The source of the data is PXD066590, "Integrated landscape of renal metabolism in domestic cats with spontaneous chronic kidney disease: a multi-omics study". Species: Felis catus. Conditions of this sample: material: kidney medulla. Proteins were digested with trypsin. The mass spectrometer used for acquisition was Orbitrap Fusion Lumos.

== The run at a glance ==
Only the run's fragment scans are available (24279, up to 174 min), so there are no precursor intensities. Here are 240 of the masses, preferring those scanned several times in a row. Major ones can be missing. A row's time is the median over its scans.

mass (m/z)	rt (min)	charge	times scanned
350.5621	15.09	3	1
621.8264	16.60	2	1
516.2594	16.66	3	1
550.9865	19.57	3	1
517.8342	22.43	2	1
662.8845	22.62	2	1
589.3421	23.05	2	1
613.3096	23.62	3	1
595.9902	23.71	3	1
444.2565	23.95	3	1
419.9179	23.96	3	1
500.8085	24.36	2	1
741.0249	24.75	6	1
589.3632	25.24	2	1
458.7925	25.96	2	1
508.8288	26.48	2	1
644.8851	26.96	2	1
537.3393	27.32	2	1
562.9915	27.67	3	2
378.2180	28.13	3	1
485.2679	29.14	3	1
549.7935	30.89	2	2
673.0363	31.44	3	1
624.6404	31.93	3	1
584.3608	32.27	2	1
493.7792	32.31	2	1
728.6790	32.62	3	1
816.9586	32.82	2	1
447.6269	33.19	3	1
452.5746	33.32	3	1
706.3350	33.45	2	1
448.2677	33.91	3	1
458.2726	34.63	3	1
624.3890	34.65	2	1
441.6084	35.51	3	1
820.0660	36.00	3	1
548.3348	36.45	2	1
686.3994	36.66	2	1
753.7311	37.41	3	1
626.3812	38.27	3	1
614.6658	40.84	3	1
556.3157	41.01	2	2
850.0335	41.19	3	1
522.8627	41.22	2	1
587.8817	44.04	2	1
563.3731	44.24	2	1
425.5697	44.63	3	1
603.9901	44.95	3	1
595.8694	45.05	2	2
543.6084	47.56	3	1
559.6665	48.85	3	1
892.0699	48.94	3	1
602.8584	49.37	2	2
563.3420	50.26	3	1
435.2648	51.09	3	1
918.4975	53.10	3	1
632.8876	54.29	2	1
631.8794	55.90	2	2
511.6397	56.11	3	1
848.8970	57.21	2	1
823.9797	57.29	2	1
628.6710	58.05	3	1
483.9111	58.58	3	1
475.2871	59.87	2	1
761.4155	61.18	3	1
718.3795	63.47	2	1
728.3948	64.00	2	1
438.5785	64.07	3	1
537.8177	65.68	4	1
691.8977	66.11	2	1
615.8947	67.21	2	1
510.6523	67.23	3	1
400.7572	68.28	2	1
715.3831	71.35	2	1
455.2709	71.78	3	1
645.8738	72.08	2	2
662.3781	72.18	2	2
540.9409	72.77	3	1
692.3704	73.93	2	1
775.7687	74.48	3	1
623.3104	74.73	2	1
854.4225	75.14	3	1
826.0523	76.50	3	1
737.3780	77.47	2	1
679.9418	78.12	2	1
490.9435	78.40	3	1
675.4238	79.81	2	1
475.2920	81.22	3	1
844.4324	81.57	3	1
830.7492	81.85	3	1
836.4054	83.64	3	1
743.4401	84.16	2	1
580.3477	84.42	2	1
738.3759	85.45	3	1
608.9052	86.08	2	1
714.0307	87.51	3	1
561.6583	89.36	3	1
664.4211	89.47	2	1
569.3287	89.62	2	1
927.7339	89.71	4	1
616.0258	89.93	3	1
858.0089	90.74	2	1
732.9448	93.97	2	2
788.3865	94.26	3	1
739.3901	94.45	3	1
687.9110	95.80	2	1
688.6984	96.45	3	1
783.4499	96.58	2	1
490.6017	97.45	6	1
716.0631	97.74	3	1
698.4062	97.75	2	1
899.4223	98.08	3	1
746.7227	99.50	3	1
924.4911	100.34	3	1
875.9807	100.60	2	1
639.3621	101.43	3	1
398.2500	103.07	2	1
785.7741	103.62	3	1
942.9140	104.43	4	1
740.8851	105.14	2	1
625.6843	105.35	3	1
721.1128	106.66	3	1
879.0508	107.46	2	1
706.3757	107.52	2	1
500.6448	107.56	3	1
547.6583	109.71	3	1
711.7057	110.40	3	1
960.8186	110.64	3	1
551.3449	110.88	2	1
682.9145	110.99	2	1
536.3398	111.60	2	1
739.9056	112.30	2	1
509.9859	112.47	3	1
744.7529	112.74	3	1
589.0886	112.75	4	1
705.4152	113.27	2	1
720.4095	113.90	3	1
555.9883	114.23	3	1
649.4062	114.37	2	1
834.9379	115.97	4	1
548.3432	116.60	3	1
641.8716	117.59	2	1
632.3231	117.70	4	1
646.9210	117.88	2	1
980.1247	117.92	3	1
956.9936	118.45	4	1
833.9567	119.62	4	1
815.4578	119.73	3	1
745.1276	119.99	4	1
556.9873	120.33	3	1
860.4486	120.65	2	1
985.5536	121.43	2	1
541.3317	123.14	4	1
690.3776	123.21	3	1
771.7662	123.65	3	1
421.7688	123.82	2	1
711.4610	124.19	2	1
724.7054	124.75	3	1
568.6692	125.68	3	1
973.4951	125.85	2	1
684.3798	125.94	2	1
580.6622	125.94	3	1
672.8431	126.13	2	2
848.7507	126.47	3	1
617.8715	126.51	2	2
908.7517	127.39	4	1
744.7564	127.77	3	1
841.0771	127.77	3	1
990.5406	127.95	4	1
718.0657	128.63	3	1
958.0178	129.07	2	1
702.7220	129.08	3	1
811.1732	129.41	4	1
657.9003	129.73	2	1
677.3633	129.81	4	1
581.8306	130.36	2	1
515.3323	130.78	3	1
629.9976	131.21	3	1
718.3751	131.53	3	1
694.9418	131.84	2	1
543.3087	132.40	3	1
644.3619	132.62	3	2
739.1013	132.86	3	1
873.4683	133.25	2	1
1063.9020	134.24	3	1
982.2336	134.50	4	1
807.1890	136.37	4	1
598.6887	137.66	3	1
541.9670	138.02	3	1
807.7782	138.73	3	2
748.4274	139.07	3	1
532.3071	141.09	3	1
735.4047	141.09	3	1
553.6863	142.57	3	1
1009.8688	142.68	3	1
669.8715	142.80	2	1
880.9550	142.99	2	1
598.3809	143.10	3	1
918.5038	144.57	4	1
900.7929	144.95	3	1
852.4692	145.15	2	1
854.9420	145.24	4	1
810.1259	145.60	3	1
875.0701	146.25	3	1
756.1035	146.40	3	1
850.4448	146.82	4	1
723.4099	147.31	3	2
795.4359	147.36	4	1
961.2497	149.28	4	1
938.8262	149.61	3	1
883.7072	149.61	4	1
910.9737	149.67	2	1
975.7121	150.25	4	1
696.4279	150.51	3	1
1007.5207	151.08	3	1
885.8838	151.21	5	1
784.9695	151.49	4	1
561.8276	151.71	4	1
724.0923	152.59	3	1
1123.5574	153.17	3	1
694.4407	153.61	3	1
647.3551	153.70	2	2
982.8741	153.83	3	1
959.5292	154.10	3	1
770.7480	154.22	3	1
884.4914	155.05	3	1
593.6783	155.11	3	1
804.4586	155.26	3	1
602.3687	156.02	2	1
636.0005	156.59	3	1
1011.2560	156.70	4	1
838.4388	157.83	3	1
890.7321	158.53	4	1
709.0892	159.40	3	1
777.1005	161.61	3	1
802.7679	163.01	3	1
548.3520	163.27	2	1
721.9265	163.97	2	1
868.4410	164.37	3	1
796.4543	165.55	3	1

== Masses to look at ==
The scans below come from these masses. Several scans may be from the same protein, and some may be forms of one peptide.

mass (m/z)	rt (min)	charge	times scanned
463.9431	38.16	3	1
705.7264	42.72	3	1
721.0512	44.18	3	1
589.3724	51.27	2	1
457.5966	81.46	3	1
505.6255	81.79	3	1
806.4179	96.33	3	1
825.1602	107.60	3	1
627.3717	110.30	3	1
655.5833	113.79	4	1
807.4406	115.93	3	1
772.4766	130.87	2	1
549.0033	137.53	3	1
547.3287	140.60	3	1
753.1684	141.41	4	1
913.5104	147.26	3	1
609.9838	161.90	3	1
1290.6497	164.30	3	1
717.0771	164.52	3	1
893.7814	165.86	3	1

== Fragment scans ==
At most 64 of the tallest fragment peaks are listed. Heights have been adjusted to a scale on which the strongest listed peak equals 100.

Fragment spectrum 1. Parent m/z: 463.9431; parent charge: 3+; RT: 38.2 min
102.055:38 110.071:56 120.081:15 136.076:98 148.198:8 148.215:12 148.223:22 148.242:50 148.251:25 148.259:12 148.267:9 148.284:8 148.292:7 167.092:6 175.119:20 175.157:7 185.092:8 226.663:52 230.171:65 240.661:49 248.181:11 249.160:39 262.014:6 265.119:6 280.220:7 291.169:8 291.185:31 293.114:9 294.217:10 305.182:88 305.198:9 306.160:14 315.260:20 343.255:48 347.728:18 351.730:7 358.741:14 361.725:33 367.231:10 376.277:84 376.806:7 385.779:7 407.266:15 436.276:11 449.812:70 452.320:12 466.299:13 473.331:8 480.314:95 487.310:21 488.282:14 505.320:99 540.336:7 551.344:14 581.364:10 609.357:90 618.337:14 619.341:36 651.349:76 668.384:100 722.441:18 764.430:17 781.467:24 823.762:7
Match: [+229.1629]-LHELYEK[+229.1629]
Reliability: 0.99
Alternatives: none close
Source protein: Patatin like phospholipase domain containing 6 (PNPLA6, A0ABI8AHU4)
Annotation:
102.055 38 E immonium
110.071 56 H immonium
120.081 15 ?
136.076 98 Y immonium
148.198 8 ?
148.215 12 ?
148.223 22 ?
148.242 50 ?
148.251 25 ?
148.259 12 ?
148.267 9 ?
148.284 8 ?
148.292 7 ?
167.092 6 ?
175.119 20 ?
175.157 7 ?
185.092 8 ?
226.663 52 ?
230.171 65 intact tag
240.661 49 b2++
248.181 11 ?
249.160 39 ?
262.014 6 ?
265.119 6 YE-CO internal
280.220 7 ?
291.169 8 ?
291.185 31 ?
293.114 9 YE internal
294.217 10 ?
305.182 88 b3++
305.198 9 ?
306.160 14 ?
315.260 20 a1
343.255 48 b1
347.728 18 ?
351.730 7 ?
358.741 14 ?
361.725 33 b4++
367.231 10 ?
376.277 84 y1
376.806 7 ?
385.779 7 ?
407.266 15 ?
436.276 11 ?
449.812 70 ?
452.320 12 a2
466.299 13 ?
473.331 8 ?
480.314 95 b2
487.310 21 y2-H2O
488.282 14 ?
505.320 99 y2
540.336 7 ?
551.344 14 ?
581.364 10 a3
609.357 90 b3
618.337 14 ?
619.341 36 ?
651.349 76 ?
668.384 100 y3
722.441 18 b4
764.430 17 ?
781.467 24 y4
823.762 7 ?

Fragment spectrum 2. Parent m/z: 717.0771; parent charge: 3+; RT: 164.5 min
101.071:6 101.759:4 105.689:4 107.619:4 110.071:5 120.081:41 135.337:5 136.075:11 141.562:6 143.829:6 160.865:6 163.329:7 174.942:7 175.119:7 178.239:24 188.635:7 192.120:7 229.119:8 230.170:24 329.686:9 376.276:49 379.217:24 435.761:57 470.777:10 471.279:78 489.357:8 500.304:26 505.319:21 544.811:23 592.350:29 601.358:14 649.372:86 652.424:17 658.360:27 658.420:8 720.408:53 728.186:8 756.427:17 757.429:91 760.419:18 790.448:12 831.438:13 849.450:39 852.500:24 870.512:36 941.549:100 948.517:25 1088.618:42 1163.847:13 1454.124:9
Match: [+229.1629]-DEIAVLAFLVEAGSEK[+229.1629]
Reliability: 0.99
Alternatives: none close
Source protein: Carbonic anhydrase (CA4, A0ABI7XS31)
Annotation:
101.071 6 ?
101.759 4 ?
105.689 4 ?
107.619 4 ?
110.071 5 ?
120.081 41 F immonium
135.337 5 ?
136.075 11 ?
141.562 6 ?
143.829 6 ?
160.865 6 ?
163.329 7 ?
174.942 7 ?
175.119 7 ?
178.239 24 ?
188.635 7 ?
192.120 7 ?
229.119 8 VE internal
230.170 24 intact tag
329.686 9 ?
376.276 49 y1
379.217 24 ?
435.761 57 ?
470.777 10 ?
471.279 78 ?
489.357 8 ?
500.304 26 ?
505.319 21 y2
544.811 23 ?
592.350 29 y3
601.358 14 ?
649.372 86 y4
652.424 17 ?
658.360 27 b4
658.420 8 ?
720.408 53 y5
728.186 8 ?
756.427 17 ?
757.429 91 b5
760.419 18 ?
790.448 12 ?
831.438 13 y6-H2O
849.450 39 y6
852.500 24 b6-H2O
870.512 36 b6
941.549 100 b7
948.517 25 y7
1088.618 42 b8
1163.847 13 ?
1454.124 9 ?

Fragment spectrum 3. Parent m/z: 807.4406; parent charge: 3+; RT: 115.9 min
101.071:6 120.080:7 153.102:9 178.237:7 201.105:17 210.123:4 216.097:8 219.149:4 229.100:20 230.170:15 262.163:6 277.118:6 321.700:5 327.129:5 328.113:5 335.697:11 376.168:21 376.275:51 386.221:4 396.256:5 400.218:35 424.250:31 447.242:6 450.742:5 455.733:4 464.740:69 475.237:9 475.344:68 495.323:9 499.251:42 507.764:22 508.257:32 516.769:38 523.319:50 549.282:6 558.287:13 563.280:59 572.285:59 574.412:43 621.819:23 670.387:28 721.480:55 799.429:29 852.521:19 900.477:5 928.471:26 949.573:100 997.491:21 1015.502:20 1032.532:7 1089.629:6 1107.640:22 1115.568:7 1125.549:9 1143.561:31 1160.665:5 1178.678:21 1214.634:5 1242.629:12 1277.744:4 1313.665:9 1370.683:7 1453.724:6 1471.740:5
Match: no confident match

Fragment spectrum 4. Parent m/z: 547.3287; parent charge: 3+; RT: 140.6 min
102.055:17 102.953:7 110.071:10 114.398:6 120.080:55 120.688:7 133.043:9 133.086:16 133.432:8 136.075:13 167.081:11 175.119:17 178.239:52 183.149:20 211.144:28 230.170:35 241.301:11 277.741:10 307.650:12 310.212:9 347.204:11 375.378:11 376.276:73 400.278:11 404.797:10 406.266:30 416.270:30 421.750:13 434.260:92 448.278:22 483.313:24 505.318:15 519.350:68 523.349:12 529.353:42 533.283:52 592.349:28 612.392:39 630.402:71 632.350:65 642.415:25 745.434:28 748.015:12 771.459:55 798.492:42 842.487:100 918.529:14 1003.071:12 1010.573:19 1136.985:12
Match: [+229.1629]-VSLTPAPLVWATR
Reliability: 0.99
Alternatives: none close
Source protein: Ig-like domain-containing protein (TAPBP, A0ABI8ACS0)
Annotation:
102.055 17 ?
102.953 7 ?
110.071 10 ?
114.398 6 ?
120.080 55 ?
120.688 7 ?
133.043 9 ?
133.086 16 ?
133.432 8 ?
136.075 13 ?
167.081 11 ?
175.119 17 y1
178.239 52 ?
183.149 20 ?
211.144 28 ?
230.170 35 intact tag
241.301 11 ?
277.741 10 ?
307.650 12 ?
310.212 9 PLV internal
347.204 11 y3
375.378 11 ?
376.276 73 ?
400.278 11 ?
404.797 10 ?
406.266 30 ?
416.270 30 b2
421.750 13 y7++
434.260 92 ?
448.278 22 ?
483.313 24 ?
505.318 15 ?
519.350 68 ?
523.349 12 ?
529.353 42 b3
533.283 52 y4
592.349 28 ?
612.392 39 b4-H2O
630.402 71 b4
632.350 65 y5
642.415 25 ?
745.434 28 y6
748.015 12 ?
771.459 55 ?
798.492 42 b6
842.487 100 y7
918.529 14 ?
1003.071 12 ?
1010.573 19 y9
1136.985 12 ?

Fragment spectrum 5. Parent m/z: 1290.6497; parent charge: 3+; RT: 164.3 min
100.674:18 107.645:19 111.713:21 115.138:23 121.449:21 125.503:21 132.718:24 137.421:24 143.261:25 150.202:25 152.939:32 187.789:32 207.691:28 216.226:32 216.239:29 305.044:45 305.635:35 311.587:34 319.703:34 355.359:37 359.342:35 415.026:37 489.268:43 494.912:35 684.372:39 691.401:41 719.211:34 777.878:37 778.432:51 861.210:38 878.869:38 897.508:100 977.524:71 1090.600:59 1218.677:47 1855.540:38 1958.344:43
Match: [+229.1629]-ANYLSQALQAGTVWVNC[+57.0215]YDVFGAQSPFGGYK[+229.1629]
Reliability: 0.60
Alternatives: none close
Source protein: Aldehyde dehydrogenase domain-containing protein (ALDH2, A0ABI8ADG5), if the peptide is right
Annotation:
100.674 18 ?
107.645 19 ?
111.713 21 ?
115.138 23 ?
121.449 21 ?
125.503 21 ?
132.718 24 ?
137.421 24 ?
143.261 25 ?
150.202 25 ?
152.939 32 ?
187.789 32 ?
207.691 28 ?
216.226 32 ?
216.239 29 ?
305.044 45 ?
305.635 35 ?
311.587 34 ?
319.703 34 ?
355.359 37 ?
359.342 35 ?
415.026 37 ?
489.268 43 ?
494.912 35 ?
684.372 39 ?
691.401 41 b4
719.211 34 ?
777.878 37 ?
778.432 51 b5
861.210 38 ?
878.869 38 ?
897.508 100 y6
977.524 71 b7
1090.600 59 b8
1218.677 47 b9
1855.540 38 ?
1958.344 43 ?

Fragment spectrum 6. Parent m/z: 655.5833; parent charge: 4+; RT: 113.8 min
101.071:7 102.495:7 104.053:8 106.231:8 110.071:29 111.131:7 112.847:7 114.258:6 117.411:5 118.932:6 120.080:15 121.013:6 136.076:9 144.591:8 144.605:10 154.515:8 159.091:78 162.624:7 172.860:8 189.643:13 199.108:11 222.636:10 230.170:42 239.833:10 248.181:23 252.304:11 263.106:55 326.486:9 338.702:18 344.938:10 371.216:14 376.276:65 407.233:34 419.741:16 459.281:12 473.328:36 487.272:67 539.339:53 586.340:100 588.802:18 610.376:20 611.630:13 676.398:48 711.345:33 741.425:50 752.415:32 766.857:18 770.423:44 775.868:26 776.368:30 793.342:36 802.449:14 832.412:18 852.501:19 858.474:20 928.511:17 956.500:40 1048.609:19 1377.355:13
Match: [+229.1629]-QEVPSWLENMAYEHHYK[+229.1629]
Reliability: 0.99
Alternatives: none close
Source protein: RNA helicase (DDX3X, A0ABI7VTC2)
Annotation:
101.071 7 Q immonium
102.495 7 ?
104.053 8 M immonium
106.231 8 ?
110.071 29 H immonium
111.131 7 ?
112.847 7 ?
114.258 6 ?
117.411 5 ?
118.932 6 ?
120.080 15 ?
121.013 6 ?
136.076 9 Y immonium
144.591 8 ?
144.605 10 ?
154.515 8 ?
159.091 78 W immonium
162.624 7 ?
172.860 8 ?
189.643 13 ?
199.108 11 ?
222.636 10 ?
230.170 42 intact tag
239.833 10 ?
248.181 23 ?
252.304 11 ?
263.106 55 ?
326.486 9 ?
338.702 18 y3++
344.938 10 ?
371.216 14 ?
376.276 65 y1
407.233 34 y4++
419.741 16 ?
459.281 12 a2
473.328 36 ?
487.272 67 b2
539.339 53 y2
586.340 100 b3
588.802 18 y7++
610.376 20 ?
611.630 13 ?
676.398 48 y3
711.345 33 y9++
741.425 50 ?
752.415 32 b5-H2O
766.857 18 y10-H2O++
770.423 44 b5
775.868 26 y10++
776.368 30 y10++ iso1
793.342 36 ?
802.449 14 ?
832.412 18 y11++
852.501 19 ?
858.474 20 ?
928.511 17 a6
956.500 40 b6
1048.609 19 ?
1377.355 13 ?

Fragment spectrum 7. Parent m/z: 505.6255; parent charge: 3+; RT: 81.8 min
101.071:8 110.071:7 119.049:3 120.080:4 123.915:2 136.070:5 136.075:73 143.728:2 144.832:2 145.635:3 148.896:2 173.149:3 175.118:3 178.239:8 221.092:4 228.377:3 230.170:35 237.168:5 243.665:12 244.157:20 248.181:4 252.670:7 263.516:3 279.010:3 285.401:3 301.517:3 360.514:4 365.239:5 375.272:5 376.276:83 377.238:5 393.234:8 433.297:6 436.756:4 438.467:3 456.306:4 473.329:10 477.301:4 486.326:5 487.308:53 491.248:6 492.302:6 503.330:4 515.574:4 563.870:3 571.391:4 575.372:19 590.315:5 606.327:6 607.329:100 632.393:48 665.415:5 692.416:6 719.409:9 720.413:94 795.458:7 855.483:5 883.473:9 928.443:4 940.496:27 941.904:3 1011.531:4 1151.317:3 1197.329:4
Match: [+229.1629]-YVDLYGAQK[+229.1629]
Reliability: 0.99
Alternatives: none close
Source protein: enoyl-CoA hydratase (HADHA, A0ABI7XMS2)
Annotation:
101.071 8 Q immonium
110.071 7 ?
119.049 3 ?
120.080 4 ?
123.915 2 ?
136.070 5 ?
136.075 73 Y immonium
143.728 2 ?
144.832 2 ?
145.635 3 ?
148.896 2 ?
173.149 3 ?
175.118 3 ?
178.239 8 ?
221.092 4 YG internal
228.377 3 ?
230.170 35 intact tag
237.168 5 ?
243.665 12 ?
244.157 20 y2-NH3++
248.181 4 ?
252.670 7 y2++
263.516 3 ?
279.010 3 ?
285.401 3 ?
301.517 3 ?
360.514 4 ?
365.239 5 a1
375.272 5 ?
376.276 83 y1
377.238 5 ?
393.234 8 b1
433.297 6 ?
436.756 4 ?
438.467 3 ?
456.306 4 ?
473.329 10 ?
477.301 4 ?
486.326 5 y2-H2O
487.308 53 y2-NH3
491.248 6 VDLY internal
492.302 6 b2
503.330 4 ?
515.574 4 ?
563.870 3 ?
571.391 4 ?
575.372 19 y3
590.315 5 ?
606.327 6 ?
607.329 100 b3
632.393 48 y4
665.415 5 ?
692.416 6 a4
719.409 9 ?
720.413 94 b4
795.458 7 y5
855.483 5 a5
883.473 9 b5
928.443 4 ?
940.496 27 b6
941.904 3 ?
1011.531 4 b7
1151.317 3 ?
1197.329 4 ?

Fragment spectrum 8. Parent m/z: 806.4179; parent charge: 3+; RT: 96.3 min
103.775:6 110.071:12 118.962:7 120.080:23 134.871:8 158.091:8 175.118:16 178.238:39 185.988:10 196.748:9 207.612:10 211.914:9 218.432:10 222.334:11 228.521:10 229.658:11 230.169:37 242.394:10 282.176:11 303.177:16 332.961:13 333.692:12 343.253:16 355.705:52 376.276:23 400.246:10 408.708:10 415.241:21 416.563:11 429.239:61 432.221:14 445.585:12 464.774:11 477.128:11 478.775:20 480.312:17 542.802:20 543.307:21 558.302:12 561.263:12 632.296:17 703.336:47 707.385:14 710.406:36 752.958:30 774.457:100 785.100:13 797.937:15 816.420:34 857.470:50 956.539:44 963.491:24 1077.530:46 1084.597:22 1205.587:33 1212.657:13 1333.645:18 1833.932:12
Match: [+229.1629]-IHTEFVQQQNFLAAEEQR
Reliability: 0.99
Alternatives: none close
Source protein: RING-type E3 ubiquitin transferase (TRIM21, A0ABI7ZPY1)
Annotation:
103.775 6 ?
110.071 12 H immonium
118.962 7 ?
120.080 23 F immonium
134.871 8 ?
158.091 8 y1-NH3
175.118 16 y1
178.238 39 ?
185.988 10 ?
196.748 9 ?
207.612 10 ?
211.914 9 ?
218.432 10 ?
222.334 11 ?
228.521 10 ?
229.658 11 ?
230.169 37 intact tag
242.394 10 ?
282.176 11 b3-H2O++
303.177 16 y2
332.961 13 ?
333.692 12 ?
343.253 16 b1
355.705 52 b4++
376.276 23 ?
400.246 10 ?
408.708 10 ?
415.241 21 ?
416.563 11 ?
429.239 61 b5++
432.221 14 y3
445.585 12 ?
464.774 11 ?
477.128 11 ?
478.775 20 b6++
480.312 17 b2
542.802 20 b7++
543.307 21 b7++ iso1
558.302 12 ?
561.263 12 y4
632.296 17 y5
703.336 47 y6
707.385 14 ?
710.406 36 b4
752.958 30 ?
774.457 100 ?
785.100 13 ?
797.937 15 ?
816.420 34 y7
857.470 50 b5
956.539 44 b6
963.491 24 y8
1077.530 46 y9
1084.597 22 b7
1205.587 33 y10
1212.657 13 b8
1333.645 18 y11
1833.932 12 ?

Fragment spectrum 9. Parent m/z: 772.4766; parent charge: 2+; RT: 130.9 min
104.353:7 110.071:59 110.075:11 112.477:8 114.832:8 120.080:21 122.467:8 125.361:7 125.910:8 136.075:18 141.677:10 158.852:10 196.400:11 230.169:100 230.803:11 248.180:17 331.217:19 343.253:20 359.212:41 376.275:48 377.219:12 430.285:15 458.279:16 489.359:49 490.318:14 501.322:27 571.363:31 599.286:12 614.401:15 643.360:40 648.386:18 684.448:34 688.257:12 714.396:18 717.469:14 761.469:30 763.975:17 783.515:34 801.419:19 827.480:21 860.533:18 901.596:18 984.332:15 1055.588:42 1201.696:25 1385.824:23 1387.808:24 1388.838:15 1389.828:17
Match: [+229.1629]-LGQDALLDLK[+229.1629]
Reliability: 0.99
Alternatives: none close
Source protein: Ig-like domain-containing protein (TAPBP, A0ABI8ACS0)
Annotation:
104.353 7 ?
110.071 59 ?
110.075 11 ?
112.477 8 ?
114.832 8 ?
120.080 21 ?
122.467 8 ?
125.361 7 ?
125.910 8 ?
136.075 18 ?
141.677 10 ?
158.852 10 ?
196.400 11 ?
230.169 100 intact tag
230.803 11 ?
248.180 17 ?
331.217 19 ?
343.253 20 b1
359.212 41 ?
376.275 48 y1
377.219 12 ?
430.285 15 ?
458.279 16 ?
489.359 49 y2
490.318 14 ?
501.322 27 ?
571.363 31 ?
599.286 12 ?
614.401 15 ?
643.360 40 b4
648.386 18 ?
684.448 34 ?
688.257 12 ?
714.396 18 b5
717.469 14 y4
761.469 30 ?
763.975 17 ?
783.515 34 ?
801.419 19 ?
827.480 21 b6
860.533 18 ?
901.596 18 y6
984.332 15 ?
1055.588 42 b8
1201.696 25 y9
1385.824 23 ?
1387.808 24 ?
1388.838 15 ?
1389.828 17 ?

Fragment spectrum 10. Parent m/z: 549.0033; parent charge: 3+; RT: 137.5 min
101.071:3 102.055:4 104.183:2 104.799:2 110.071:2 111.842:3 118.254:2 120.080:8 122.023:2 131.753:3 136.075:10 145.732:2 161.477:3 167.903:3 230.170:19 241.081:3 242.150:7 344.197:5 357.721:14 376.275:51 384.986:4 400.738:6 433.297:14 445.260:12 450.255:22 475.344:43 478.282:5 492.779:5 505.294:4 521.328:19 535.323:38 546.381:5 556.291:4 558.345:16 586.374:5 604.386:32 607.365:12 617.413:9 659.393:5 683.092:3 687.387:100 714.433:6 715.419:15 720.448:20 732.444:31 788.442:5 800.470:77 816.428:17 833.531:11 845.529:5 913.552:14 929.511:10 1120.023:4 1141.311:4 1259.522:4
Match: [+229.1629]-GSALELLQEVK[+229.1629]
Reliability: 0.99
Alternatives: none close
Source protein: RING-type E3 ubiquitin transferase (TRIM21, A0ABI7ZPY1)
Annotation:
101.071 3 Q immonium
102.055 4 E immonium
104.183 2 ?
104.799 2 ?
110.071 2 ?
111.842 3 ?
118.254 2 ?
120.080 8 ?
122.023 2 ?
131.753 3 ?
136.075 10 ?
145.732 2 ?
161.477 3 ?
167.903 3 ?
230.170 19 intact tag
241.081 3 ?
242.150 7 LQ internal
344.197 5 ?
357.721 14 y4-H2O++
376.275 51 y1
384.986 4 ?
400.738 6 ?
433.297 14 ?
445.260 12 b3
450.255 22 ?
475.344 43 y2
478.282 5 ?
492.779 5 ?
505.294 4 ?
521.328 19 ?
535.323 38 y7-H2O++
546.381 5 ?
556.291 4 ?
558.345 16 b4
586.374 5 y3-H2O
604.386 32 y3
607.365 12 ?
617.413 9 ?
659.393 5 a5
683.092 3 ?
687.387 100 b5
714.433 6 y4-H2O
715.419 15 y4-NH3
720.448 20 ?
732.444 31 y4
788.442 5 ?
800.470 77 b6
816.428 17 ?
833.531 11 ?
845.529 5 y5
913.552 14 b7
929.511 10 ?
1120.023 4 ?
1141.311 4 ?
1259.522 4 ?

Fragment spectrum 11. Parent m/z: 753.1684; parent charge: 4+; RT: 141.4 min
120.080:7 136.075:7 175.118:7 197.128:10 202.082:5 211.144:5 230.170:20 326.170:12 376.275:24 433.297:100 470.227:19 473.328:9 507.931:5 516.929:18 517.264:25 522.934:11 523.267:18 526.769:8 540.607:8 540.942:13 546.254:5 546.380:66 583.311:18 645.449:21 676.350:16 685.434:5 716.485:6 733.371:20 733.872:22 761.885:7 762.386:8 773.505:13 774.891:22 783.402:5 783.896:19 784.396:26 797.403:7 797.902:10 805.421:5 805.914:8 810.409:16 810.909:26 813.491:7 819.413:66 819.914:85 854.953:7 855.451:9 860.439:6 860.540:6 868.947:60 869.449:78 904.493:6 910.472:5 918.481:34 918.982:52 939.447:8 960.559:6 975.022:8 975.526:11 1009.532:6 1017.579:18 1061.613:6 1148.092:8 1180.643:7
Match: [+229.1629]-DREHGDILWNTAVVISNSGAVLGK[+229.1629]
Reliability: 0.99
Alternatives: none close
Source protein: CN hydrolase domain-containing protein (UPB1, A0ABI8A9B9)
Annotation:
120.080 7 ?
136.075 7 ?
175.118 7 ?
197.128 10 ?
202.082 5 SN internal
211.144 5 ?
230.170 20 intact tag
326.170 12 ?
376.275 24 y1
433.297 100 y2
470.227 19 b6++
473.328 9 ?
507.931 5 ?
516.929 18 ?
517.264 25 ?
522.934 11 b11+++
523.267 18 b11+++ iso1
526.769 8 b7++
540.607 8 ?
540.942 13 ?
546.254 5 ?
546.380 66 y3
583.311 18 b8++
645.449 21 y4
676.350 16 b9++
685.434 5 ?
716.485 6 y5
733.371 20 b10++
733.872 22 b10++ iso1
761.885 7 ?
762.386 8 ?
773.505 13 y6
774.891 22 b11-H2O++
783.402 5 ?
783.896 19 b11++
784.396 26 b11++ iso1
797.403 7 ?
797.902 10 ?
805.421 5 ?
805.914 8 ?
810.409 16 b12-H2O++
810.909 26 b12-H2O++ iso1
813.491 7 ?
819.413 66 b12++
819.914 85 b12++ iso1
854.953 7 ?
855.451 9 ?
860.439 6 b13-NH3++
860.540 6 y7
868.947 60 b13++
869.449 78 b13++ iso1
904.493 6 ?
910.472 5 ?
918.481 34 b14++
918.982 52 b14++ iso1
939.447 8 b6
960.559 6 ?
975.022 8 b15++
975.526 11 b15++ iso1
1009.532 6 b16-H2O++
1017.579 18 ?
1061.613 6 y9
1148.092 8 ?
1180.643 7 ?

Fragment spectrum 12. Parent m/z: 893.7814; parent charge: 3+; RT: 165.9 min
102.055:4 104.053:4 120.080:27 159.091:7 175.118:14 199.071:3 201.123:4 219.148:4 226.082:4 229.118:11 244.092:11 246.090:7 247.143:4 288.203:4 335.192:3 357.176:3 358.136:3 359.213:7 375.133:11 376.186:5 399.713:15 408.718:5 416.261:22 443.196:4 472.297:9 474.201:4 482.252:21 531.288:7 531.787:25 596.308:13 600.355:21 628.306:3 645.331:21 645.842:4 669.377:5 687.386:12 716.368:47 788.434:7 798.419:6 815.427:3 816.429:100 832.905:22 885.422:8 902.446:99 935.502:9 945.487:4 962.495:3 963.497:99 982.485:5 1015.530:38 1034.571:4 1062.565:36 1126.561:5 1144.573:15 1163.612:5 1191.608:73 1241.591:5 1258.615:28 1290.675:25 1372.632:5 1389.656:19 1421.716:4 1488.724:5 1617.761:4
Match: [+229.1629]-ELQSEFVEVMNEIWANDQIR
Reliability: 0.99
Alternatives: none close
Source protein: enoyl-CoA hydratase (HADHA, A0ABI7XMS2)
Annotation:
102.055 4 E immonium
104.053 4 M immonium
120.080 27 F immonium
159.091 7 W immonium
175.118 14 y1
199.071 3 ?
201.123 4 VE-CO internal
219.148 4 FV-CO internal
226.082 4 NE-H2O internal
229.118 11 VE internal
244.092 11 NE internal
246.090 7 MN internal
247.143 4 FV internal
288.203 4 y2
335.192 3 ?
357.176 3 NEI internal
358.136 3 NDQ internal
359.213 7 b1
375.133 11 MNE internal
376.186 5 EFV internal
399.713 15 ?
408.718 5 ?
416.261 22 y3
443.196 4 ?
472.297 9 b2
474.201 4 EVMN internal
482.252 21 ?
531.288 7 y4
531.787 25 ?
596.308 13 ?
600.355 21 b3
628.306 3 y5-NH3
645.331 21 y5
645.842 4 ?
669.377 5 b4-H2O
687.386 12 b4
716.368 47 y6
788.434 7 a5
798.419 6 b5-H2O
815.427 3 ?
816.429 100 b5
832.905 22 ?
885.422 8 y7-NH3
902.446 99 y7
935.502 9 a6
945.487 4 b6-H2O
962.495 3 ?
963.497 99 b6
982.485 5 ?
1015.530 38 y8
1034.571 4 a7
1062.565 36 b7
1126.561 5 y9-H2O
1144.573 15 y9
1163.612 5 a8
1191.608 73 b8
1241.591 5 y10-NH3
1258.615 28 y10
1290.675 25 b9
1372.632 5 y11-NH3
1389.656 19 y11
1421.716 4 b10
1488.724 5 y12
1617.761 4 y13

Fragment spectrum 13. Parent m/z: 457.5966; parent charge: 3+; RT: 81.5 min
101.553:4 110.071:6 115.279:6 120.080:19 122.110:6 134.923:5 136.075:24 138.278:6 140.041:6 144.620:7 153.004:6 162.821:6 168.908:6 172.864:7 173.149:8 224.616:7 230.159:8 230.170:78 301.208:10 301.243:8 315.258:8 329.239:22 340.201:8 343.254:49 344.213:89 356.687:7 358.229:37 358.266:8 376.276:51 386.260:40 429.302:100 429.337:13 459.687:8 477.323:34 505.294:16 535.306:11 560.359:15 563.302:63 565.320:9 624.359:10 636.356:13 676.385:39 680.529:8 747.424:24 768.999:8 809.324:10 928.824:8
Match: [+229.1629]-FGELAM[+15.9949]TK[+229.1629]
Reliability: 0.99
Alternatives: none close
Source protein: enoyl-CoA hydratase (HADHA, A0ABI7XMS2)
Annotation:
101.553 4 ?
110.071 6 ?
115.279 6 ?
120.080 19 F immonium
122.110 6 ?
134.923 5 ?
136.075 24 ?
138.278 6 ?
140.041 6 ?
144.620 7 ?
153.004 6 ?
162.821 6 ?
168.908 6 ?
172.864 7 ?
173.149 8 ?
224.616 7 ?
230.159 8 y2-H2O++
230.170 78 intact tag
301.208 10 ?
301.243 8 ?
315.258 8 ?
329.239 22 ?
340.201 8 ?
343.254 49 ?
344.213 89 ?
356.687 7 ?
358.229 37 ?
358.266 8 y1-H2O
376.276 51 y1
386.260 40 ?
429.302 100 ?
429.337 13 ?
459.687 8 ?
477.323 34 y2
505.294 16 ?
535.306 11 a3
560.359 15 y3-CH4SO
563.302 63 b3
565.320 9 ?
624.359 10 y3
636.356 13 ?
676.385 39 b4
680.529 8 ?
747.424 24 b5
768.999 8 ?
809.324 10 ?
928.824 8 ?

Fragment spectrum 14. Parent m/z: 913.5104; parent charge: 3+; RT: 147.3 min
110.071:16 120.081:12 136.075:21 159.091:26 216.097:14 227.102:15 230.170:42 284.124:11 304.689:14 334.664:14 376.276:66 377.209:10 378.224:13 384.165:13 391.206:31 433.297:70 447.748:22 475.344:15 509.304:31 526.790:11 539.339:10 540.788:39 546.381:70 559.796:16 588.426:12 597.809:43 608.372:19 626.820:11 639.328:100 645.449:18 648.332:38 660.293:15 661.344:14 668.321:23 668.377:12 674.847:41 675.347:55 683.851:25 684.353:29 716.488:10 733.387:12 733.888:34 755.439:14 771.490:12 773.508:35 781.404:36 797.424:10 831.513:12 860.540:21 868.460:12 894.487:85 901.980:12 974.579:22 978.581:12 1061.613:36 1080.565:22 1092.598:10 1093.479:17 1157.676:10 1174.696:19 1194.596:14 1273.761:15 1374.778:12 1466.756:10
Compared with scan 11, this peptide measures about 271.14 Da lighter. The peaks in common include that scan's y1, y2, y3, y4, y5, y6, y7 and y9. Shifted by that mass, divided by the ion's charge: scan 11's b6 to 668.32 (b4 here), b6++ to 334.66 (b4++ here), b7++ to 391.21 (b5++ here), b8++ to 447.75 (b6++ here), b9++ to 540.79 (b7++ here).
Match: [+229.1629]-EHGDILWNTAVVISNSGAVLGK[+229.1629]
Reliability: 0.99
Alternatives: none close
Source protein: CN hydrolase domain-containing protein (UPB1, A0ABI8A9B9)
Annotation:
110.071 16 H immonium
120.081 12 ?
136.075 21 ?
159.091 26 W immonium
216.097 14 NT internal
227.102 15 ?
230.170 42 intact tag
284.124 11 ?
304.689 14 ?
334.664 14 b4++
376.276 66 y1
377.209 10 ?
378.224 13 ?
384.165 13 ?
391.206 31 b5++
433.297 70 y2
447.748 22 b6++
475.344 15 ?
509.304 31 ?
526.790 11 ?
539.339 10 ?
540.788 39 b7++
546.381 70 y3
559.796 16 ?
588.426 12 ?
597.809 43 b8++
608.372 19 ?
626.820 11 ?
639.328 100 b9-H2O++
645.449 18 y4
648.332 38 b9++
660.293 15 ?
661.344 14 ?
668.321 23 b4
668.377 12 ?
674.847 41 b10-H2O++
675.347 55 b10-H2O++ iso1
683.851 25 b10++
684.353 29 b10++ iso1
716.488 10 y5
733.387 12 b11++
733.888 34 ?
755.439 14 ?
771.490 12 ?
773.508 35 y6
781.404 36 b5
797.424 10 ?
831.513 12 ?
860.540 21 y7
868.460 12 ?
894.487 85 b6
901.980 12 ?
974.579 22 y8
978.581 12 ?
1061.613 36 y9
1080.565 22 b7
1092.598 10 ?
1093.479 17 ?
1157.676 10 y10-NH3
1174.696 19 y10
1194.596 14 ?
1273.761 15 y11
1374.778 12 ?
1466.756 10 ?

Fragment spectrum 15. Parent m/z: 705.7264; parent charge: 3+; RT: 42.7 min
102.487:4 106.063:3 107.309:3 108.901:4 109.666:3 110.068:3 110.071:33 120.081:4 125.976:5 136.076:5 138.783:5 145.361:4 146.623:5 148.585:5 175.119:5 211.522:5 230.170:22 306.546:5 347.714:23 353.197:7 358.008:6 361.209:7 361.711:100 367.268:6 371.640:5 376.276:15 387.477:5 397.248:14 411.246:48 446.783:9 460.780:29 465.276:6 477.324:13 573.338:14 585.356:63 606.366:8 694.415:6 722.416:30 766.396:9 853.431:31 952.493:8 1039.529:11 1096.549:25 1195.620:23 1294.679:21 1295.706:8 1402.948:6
Match: [+229.1629]-GLANHVVVGSVSC[+57.0215]ETK[+229.1629]
Reliability: 0.99
Alternatives: none close
Source protein: FAM65 N-terminal domain-containing protein (RIPOR1, A0ABI7W882)
Annotation:
102.487 4 ?
106.063 3 ?
107.309 3 ?
108.901 4 ?
109.666 3 ?
110.068 3 ?
110.071 33 H immonium
120.081 4 ?
125.976 5 ?
136.076 5 ?
138.783 5 ?
145.361 4 ?
146.623 5 ?
148.585 5 ?
175.119 5 ?
211.522 5 ?
230.170 22 intact tag
306.546 5 ?
347.714 23 ?
353.197 7 b5-NH3++
358.008 6 ?
361.209 7 ?
361.711 100 b5++
367.268 6 ?
371.640 5 ?
376.276 15 y1
387.477 5 ?
397.248 14 ?
411.246 48 b6++
446.783 9 ?
460.780 29 b7++
465.276 6 ?
477.324 13 y2
573.338 14 b10-H2O++
585.356 63 b4
606.366 8 y3
694.415 6 ?
722.416 30 b5
766.396 9 y4
853.431 31 y5
952.493 8 y6
1039.529 11 y7
1096.549 25 y8
1195.620 23 y9
1294.679 21 y10
1295.706 8 ?
1402.948 6 ?

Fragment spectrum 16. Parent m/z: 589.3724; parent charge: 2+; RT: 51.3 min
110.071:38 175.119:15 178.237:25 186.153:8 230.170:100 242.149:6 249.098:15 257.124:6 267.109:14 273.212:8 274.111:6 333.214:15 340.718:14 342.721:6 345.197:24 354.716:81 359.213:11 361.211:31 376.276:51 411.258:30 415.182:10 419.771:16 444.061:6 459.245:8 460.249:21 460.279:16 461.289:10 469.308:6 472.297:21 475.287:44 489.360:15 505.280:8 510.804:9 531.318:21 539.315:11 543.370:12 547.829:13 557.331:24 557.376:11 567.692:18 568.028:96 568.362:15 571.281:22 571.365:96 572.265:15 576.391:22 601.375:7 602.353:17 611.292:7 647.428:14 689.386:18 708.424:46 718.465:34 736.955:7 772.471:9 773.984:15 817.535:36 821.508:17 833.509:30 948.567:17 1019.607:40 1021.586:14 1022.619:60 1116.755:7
Match: [+229.1629]-MVAASIK[+229.1629]
Reliability: 0.99
Alternatives: none close
Source protein: Bleomycin hydrolase (BLMH, A0ABI8A9U7)
Annotation:
110.071 38 ?
175.119 15 ?
178.237 25 ?
186.153 8 ?
230.170 100 intact tag
242.149 6 ?
249.098 15 ?
257.124 6 ?
267.109 14 ?
273.212 8 ?
274.111 6 ?
333.214 15 a1
340.718 14 ?
342.721 6 ?
345.197 24 ?
354.716 81 ?
359.213 11 ?
361.211 31 b1
376.276 51 y1
411.258 30 ?
415.182 10 ?
419.771 16 ?
444.061 6 ?
459.245 8 ?
460.249 21 ?
460.279 16 b2
461.289 10 ?
469.308 6 ?
472.297 21 ?
475.287 44 ?
489.360 15 y2
505.280 8 ?
510.804 9 ?
531.318 21 b3
539.315 11 ?
543.370 12 ?
547.829 13 ?
557.331 24 ?
557.376 11 ?
567.692 18 ?
568.028 96 ?
568.362 15 ?
571.281 22 ?
571.365 96 ?
572.265 15 ?
576.391 22 y3
601.375 7 ?
602.353 17 b4
611.292 7 ?
647.428 14 y4
689.386 18 b5
708.424 46 ?
718.465 34 y5
736.955 7 ?
772.471 9 ?
773.984 15 ?
817.535 36 y6
821.508 17 ?
833.509 30 ?
948.567 17 ?
1019.607 40 ?
1021.586 14 ?
1022.619 60 ?
1116.755 7 ?

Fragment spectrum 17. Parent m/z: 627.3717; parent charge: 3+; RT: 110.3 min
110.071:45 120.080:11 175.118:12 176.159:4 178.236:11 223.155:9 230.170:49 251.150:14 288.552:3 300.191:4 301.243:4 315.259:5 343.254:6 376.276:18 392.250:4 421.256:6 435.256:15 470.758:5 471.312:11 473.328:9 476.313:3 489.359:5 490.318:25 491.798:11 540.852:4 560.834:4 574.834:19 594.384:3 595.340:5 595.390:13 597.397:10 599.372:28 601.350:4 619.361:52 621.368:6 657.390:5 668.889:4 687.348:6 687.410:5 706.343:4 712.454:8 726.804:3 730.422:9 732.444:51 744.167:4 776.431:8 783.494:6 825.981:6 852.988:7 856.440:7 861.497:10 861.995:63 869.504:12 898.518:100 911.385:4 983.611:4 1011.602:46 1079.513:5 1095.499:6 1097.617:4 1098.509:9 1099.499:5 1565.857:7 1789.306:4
Match: [+229.1629]-LGAQLADLHLENK[+229.1629]
Reliability: 0.99
Alternatives: none close
Source protein: protein-ribulosamine 3-kinase (FN3KRP, A0ABI7WIG1)
Annotation:
110.071 45 H immonium
120.080 11 ?
175.118 12 ?
176.159 4 ?
178.236 11 ?
223.155 9 LH-CO internal
230.170 49 intact tag
251.150 14 LH internal
288.552 3 ?
300.191 4 ?
301.243 4 ?
315.259 5 a1
343.254 6 b1
376.276 18 y1
392.250 4 ?
421.256 6 ?
435.256 15 y5++
470.758 5 ?
471.312 11 b3
473.328 9 ?
476.313 3 ?
489.359 5 ?
490.318 25 y2
491.798 11 y6++
540.852 4 ?
560.834 4 ?
574.834 19 b9++
594.384 3 ?
595.340 5 ?
595.390 13 ?
597.397 10 ?
599.372 28 b4
601.350 4 y3-H2O
619.361 52 y3
621.368 6 prec-H2O+++
657.390 5 ?
668.889 4 ?
687.348 6 ?
687.410 5 ?
706.343 4 ?
712.454 8 b5
726.804 3 ?
730.422 9 ?
732.444 51 y4
744.167 4 ?
776.431 8 ?
783.494 6 b6
825.981 6 ?
852.988 7 ?
856.440 7 ?
861.497 10 ?
861.995 63 ?
869.504 12 y5
898.518 100 b7
911.385 4 ?
983.611 4 a8
1011.602 46 b8
1079.513 5 ?
1095.499 6 ?
1097.617 4 y7
1098.509 9 ?
1099.499 5 ?
1565.857 7 ?
1789.306 4 ?

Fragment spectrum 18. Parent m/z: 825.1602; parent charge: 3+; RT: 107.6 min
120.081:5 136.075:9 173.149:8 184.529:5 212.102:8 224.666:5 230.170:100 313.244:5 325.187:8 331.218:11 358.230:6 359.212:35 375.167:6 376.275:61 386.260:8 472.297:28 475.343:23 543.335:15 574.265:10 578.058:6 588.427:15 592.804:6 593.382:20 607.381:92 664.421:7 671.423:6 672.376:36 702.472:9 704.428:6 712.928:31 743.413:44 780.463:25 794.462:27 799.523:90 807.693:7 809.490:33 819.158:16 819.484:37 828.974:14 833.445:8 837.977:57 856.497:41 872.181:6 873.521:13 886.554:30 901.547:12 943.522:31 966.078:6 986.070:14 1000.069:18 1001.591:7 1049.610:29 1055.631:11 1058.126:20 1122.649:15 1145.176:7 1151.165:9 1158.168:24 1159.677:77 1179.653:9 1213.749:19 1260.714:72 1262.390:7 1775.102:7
Match: [+229.1629]-ELAEAIK[+229.1629]PNYSPNIVK[+229.1629]
Reliability: 0.99
Alternatives: none close
Source protein: CN hydrolase domain-containing protein (UPB1, A0ABI8A9B9)
Annotation:
120.081 5 ?
136.075 9 Y immonium
173.149 8 ?
184.529 5 ?
212.102 8 PN internal
224.666 5 ?
230.170 100 intact tag
313.244 5 ?
325.187 8 PNI internal
331.218 11 a1
358.230 6 ?
359.212 35 b1
375.167 6 PNY internal
376.275 61 y1
386.260 8 ?
472.297 28 b2
475.343 23 y2
543.335 15 b3
574.265 10 ?
578.058 6 ?
588.427 15 y3
592.804 6 ?
593.382 20 ?
607.381 92 b7++
664.421 7 ?
671.423 6 ?
672.376 36 b4
702.472 9 y4
704.428 6 ?
712.928 31 b9++
743.413 44 b5
780.463 25 ?
794.462 27 b10++
799.523 90 y5
807.693 7 ?
809.490 33 y10++
819.158 16 prec-H2O+++
819.484 37 prec-NH3+++
828.974 14 b11-H2O++
833.445 8 ?
837.977 57 b11++
856.497 41 b6
872.181 6 ?
873.521 13 ?
886.554 30 y6
901.547 12 y12++
943.522 31 b13++
966.078 6 y13++
986.070 14 ?
1000.069 18 b14++
1001.591 7 y14++
1049.610 29 y7
1055.631 11 ?
1058.126 20 y15++
1122.649 15 ?
1145.176 7 ?
1151.165 9 ?
1158.168 24 ?
1159.677 77 ?
1179.653 9 ?
1213.749 19 b7
1260.714 72 y9
1262.390 7 ?
1775.102 7 ?

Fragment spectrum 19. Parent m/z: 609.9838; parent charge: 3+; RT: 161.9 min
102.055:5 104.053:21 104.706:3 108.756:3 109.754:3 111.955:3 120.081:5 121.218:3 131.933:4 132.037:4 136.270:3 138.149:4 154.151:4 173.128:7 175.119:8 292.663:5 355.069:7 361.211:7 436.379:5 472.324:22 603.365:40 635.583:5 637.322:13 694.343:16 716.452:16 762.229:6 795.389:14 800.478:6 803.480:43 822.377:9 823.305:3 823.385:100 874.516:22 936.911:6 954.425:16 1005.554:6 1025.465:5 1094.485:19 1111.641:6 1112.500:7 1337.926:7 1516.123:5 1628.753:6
Match: [+229.1629]-MFEGEMASLMAILR
Reliability: 0.99
Alternatives: none close
Source protein: protein-ribulosamine 3-kinase (FN3KRP, A0ABI7WIG1)
Annotation:
102.055 5 E immonium
104.053 21 M immonium
104.706 3 ?
108.756 3 ?
109.754 3 ?
111.955 3 ?
120.081 5 F immonium
121.218 3 ?
131.933 4 ?
132.037 4 ?
136.270 3 ?
138.149 4 ?
154.151 4 ?
173.128 7 ?
175.119 8 y1
292.663 5 ?
355.069 7 ?
361.211 7 b1
436.379 5 ?
472.324 22 y4
603.365 40 y5
635.583 5 ?
637.322 13 b3
694.343 16 b4
716.452 16 y6
762.229 6 ?
795.389 14 a5
800.478 6 ?
803.480 43 y7
822.377 9 ?
823.305 3 ?
823.385 100 b5
874.516 22 y8
936.911 6 ?
954.425 16 b6
1005.554 6 y9
1025.465 5 b7
1094.485 19 b8-H2O
1111.641 6 ?
1112.500 7 b8
1337.926 7 ?
1516.123 5 ?
1628.753 6 ?

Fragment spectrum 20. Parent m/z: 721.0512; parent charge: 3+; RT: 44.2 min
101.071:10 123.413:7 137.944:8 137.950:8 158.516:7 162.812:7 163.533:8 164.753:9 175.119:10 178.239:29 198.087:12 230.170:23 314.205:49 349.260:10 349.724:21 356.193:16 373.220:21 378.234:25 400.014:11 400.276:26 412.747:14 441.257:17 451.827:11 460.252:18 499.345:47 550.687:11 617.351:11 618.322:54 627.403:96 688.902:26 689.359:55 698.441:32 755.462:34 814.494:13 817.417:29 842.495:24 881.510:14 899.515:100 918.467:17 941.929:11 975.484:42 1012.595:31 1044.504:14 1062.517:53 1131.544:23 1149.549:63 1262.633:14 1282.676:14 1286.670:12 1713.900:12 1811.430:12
Match: [+229.1629]-GLVQAGSGLSSGTQAGTSPTR
Reliability: 0.99
Alternatives: none close
Source protein: Coiled-coil domain containing 51 (CCDC51, A0ABI8ALV5)
Annotation:
101.071 10 Q immonium
123.413 7 ?
137.944 8 ?
137.950 8 ?
158.516 7 ?
162.812 7 ?
163.533 8 ?
164.753 9 ?
175.119 10 y1
178.239 29 ?
198.087 12 ?
230.170 23 intact tag
314.205 49 ?
349.260 10 ?
349.724 21 ?
356.193 16 y3-NH3
373.220 21 y3
378.234 25 ?
400.014 11 ?
400.276 26 b2
412.747 14 ?
441.257 17 ?
451.827 11 ?
460.252 18 y4
499.345 47 b3
550.687 11 ?
617.351 11 ?
618.322 54 y6
627.403 96 b4
688.902 26 ?
689.359 55 y7
698.441 32 b5
755.462 34 b6
814.494 13 a7
817.417 29 y8
842.495 24 b7
881.510 14 b8-H2O
899.515 100 b8
918.467 17 y9
941.929 11 ?
975.484 42 y10
1012.595 31 b9
1044.504 14 y11-H2O
1062.517 53 y11
1131.544 23 y12-H2O
1149.549 63 y12
1262.633 14 y13
1282.676 14 ?
1286.670 12 ?
1713.900 12 ?
1811.430 12 ?

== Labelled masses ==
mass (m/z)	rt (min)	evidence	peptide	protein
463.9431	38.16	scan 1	[+229.1629]-LHELYEK[+229.1629]	PNPLA6
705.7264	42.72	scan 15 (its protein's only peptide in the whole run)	[+229.1629]-GLANHVVVGSVSC[+57.0215]ETK[+229.1629]	RIPOR1 (rests on one peptide)
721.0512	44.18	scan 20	[+229.1629]-GLVQAGSGLSSGTQAGTSPTR	CCDC51
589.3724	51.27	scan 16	[+229.1629]-MVAASIK[+229.1629]	BLMH
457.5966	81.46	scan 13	[+229.1629]-FGELAM[+15.9949]TK[+229.1629]	HADHA
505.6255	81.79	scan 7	[+229.1629]-YVDLYGAQK[+229.1629]	HADHA
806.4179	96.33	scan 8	[+229.1629]-IHTEFVQQQNFLAAEEQR	TRIM21
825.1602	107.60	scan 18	[+229.1629]-ELAEAIK[+229.1629]PNYSPNIVK[+229.1629]	UPB1
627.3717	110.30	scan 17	[+229.1629]-LGAQLADLHLENK[+229.1629]	FN3KRP
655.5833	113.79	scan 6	[+229.1629]-QEVPSWLENMAYEHHYK[+229.1629]	DDX3X
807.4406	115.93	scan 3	no label	-
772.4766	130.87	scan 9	[+229.1629]-LGQDALLDLK[+229.1629]	TAPBP
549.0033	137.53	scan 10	[+229.1629]-GSALELLQEVK[+229.1629]	TRIM21
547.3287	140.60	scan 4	[+229.1629]-VSLTPAPLVWATR	TAPBP
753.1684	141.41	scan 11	[+229.1629]-DREHGDILWNTAVVISNSGAVLGK[+229.1629]	UPB1
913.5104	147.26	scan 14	[+229.1629]-EHGDILWNTAVVISNSGAVLGK[+229.1629]	UPB1
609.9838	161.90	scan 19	[+229.1629]-MFEGEMASLMAILR	FN3KRP
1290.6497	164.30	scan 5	[+229.1629]-ANYLSQALQAGTVWVNC[+57.0215]YDVFGAQSPFGGYK[+229.1629] (uncertain)	ALDH2, if the peptide is right
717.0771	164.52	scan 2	[+229.1629]-DEIAVLAFLVEAGSEK[+229.1629]	CA4
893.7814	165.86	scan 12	[+229.1629]-ELQSEFVEVMNEIWANDQIR	HADHA

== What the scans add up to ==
- Scans 4 and 9: 2 peptides of Ig-like domain-containing protein (TAPBP, A0ABI8ACS0). These scans cover residues 85-94 and 207-219 of its 362 residues.
- Scans 7, 12 and 13: 3 peptides of enoyl-CoA hydratase (HADHA, A0ABI7XMS2). These scans cover residues 67-86, 327-334 and 748-756 of its 791 residues.
- Scans 8 and 10: 2 peptides of RING-type E3 ubiquitin transferase (TRIM21, A0ABI7ZPY1). These scans cover residues 205-222 and 265-275 of its 496 residues.
- Scans 11, 14 and 18: 3 peptides of CN hydrolase domain-containing protein (UPB1, A0ABI8A9B9). These scans cover residues 170-193 and 368-383 of its 384 residues.
- Scans 17 and 19: 2 peptides of protein-ribulosamine 3-kinase (FN3KRP, A0ABI7WIG1). These scans cover residues 51-64 and 103-115 of its 309 residues.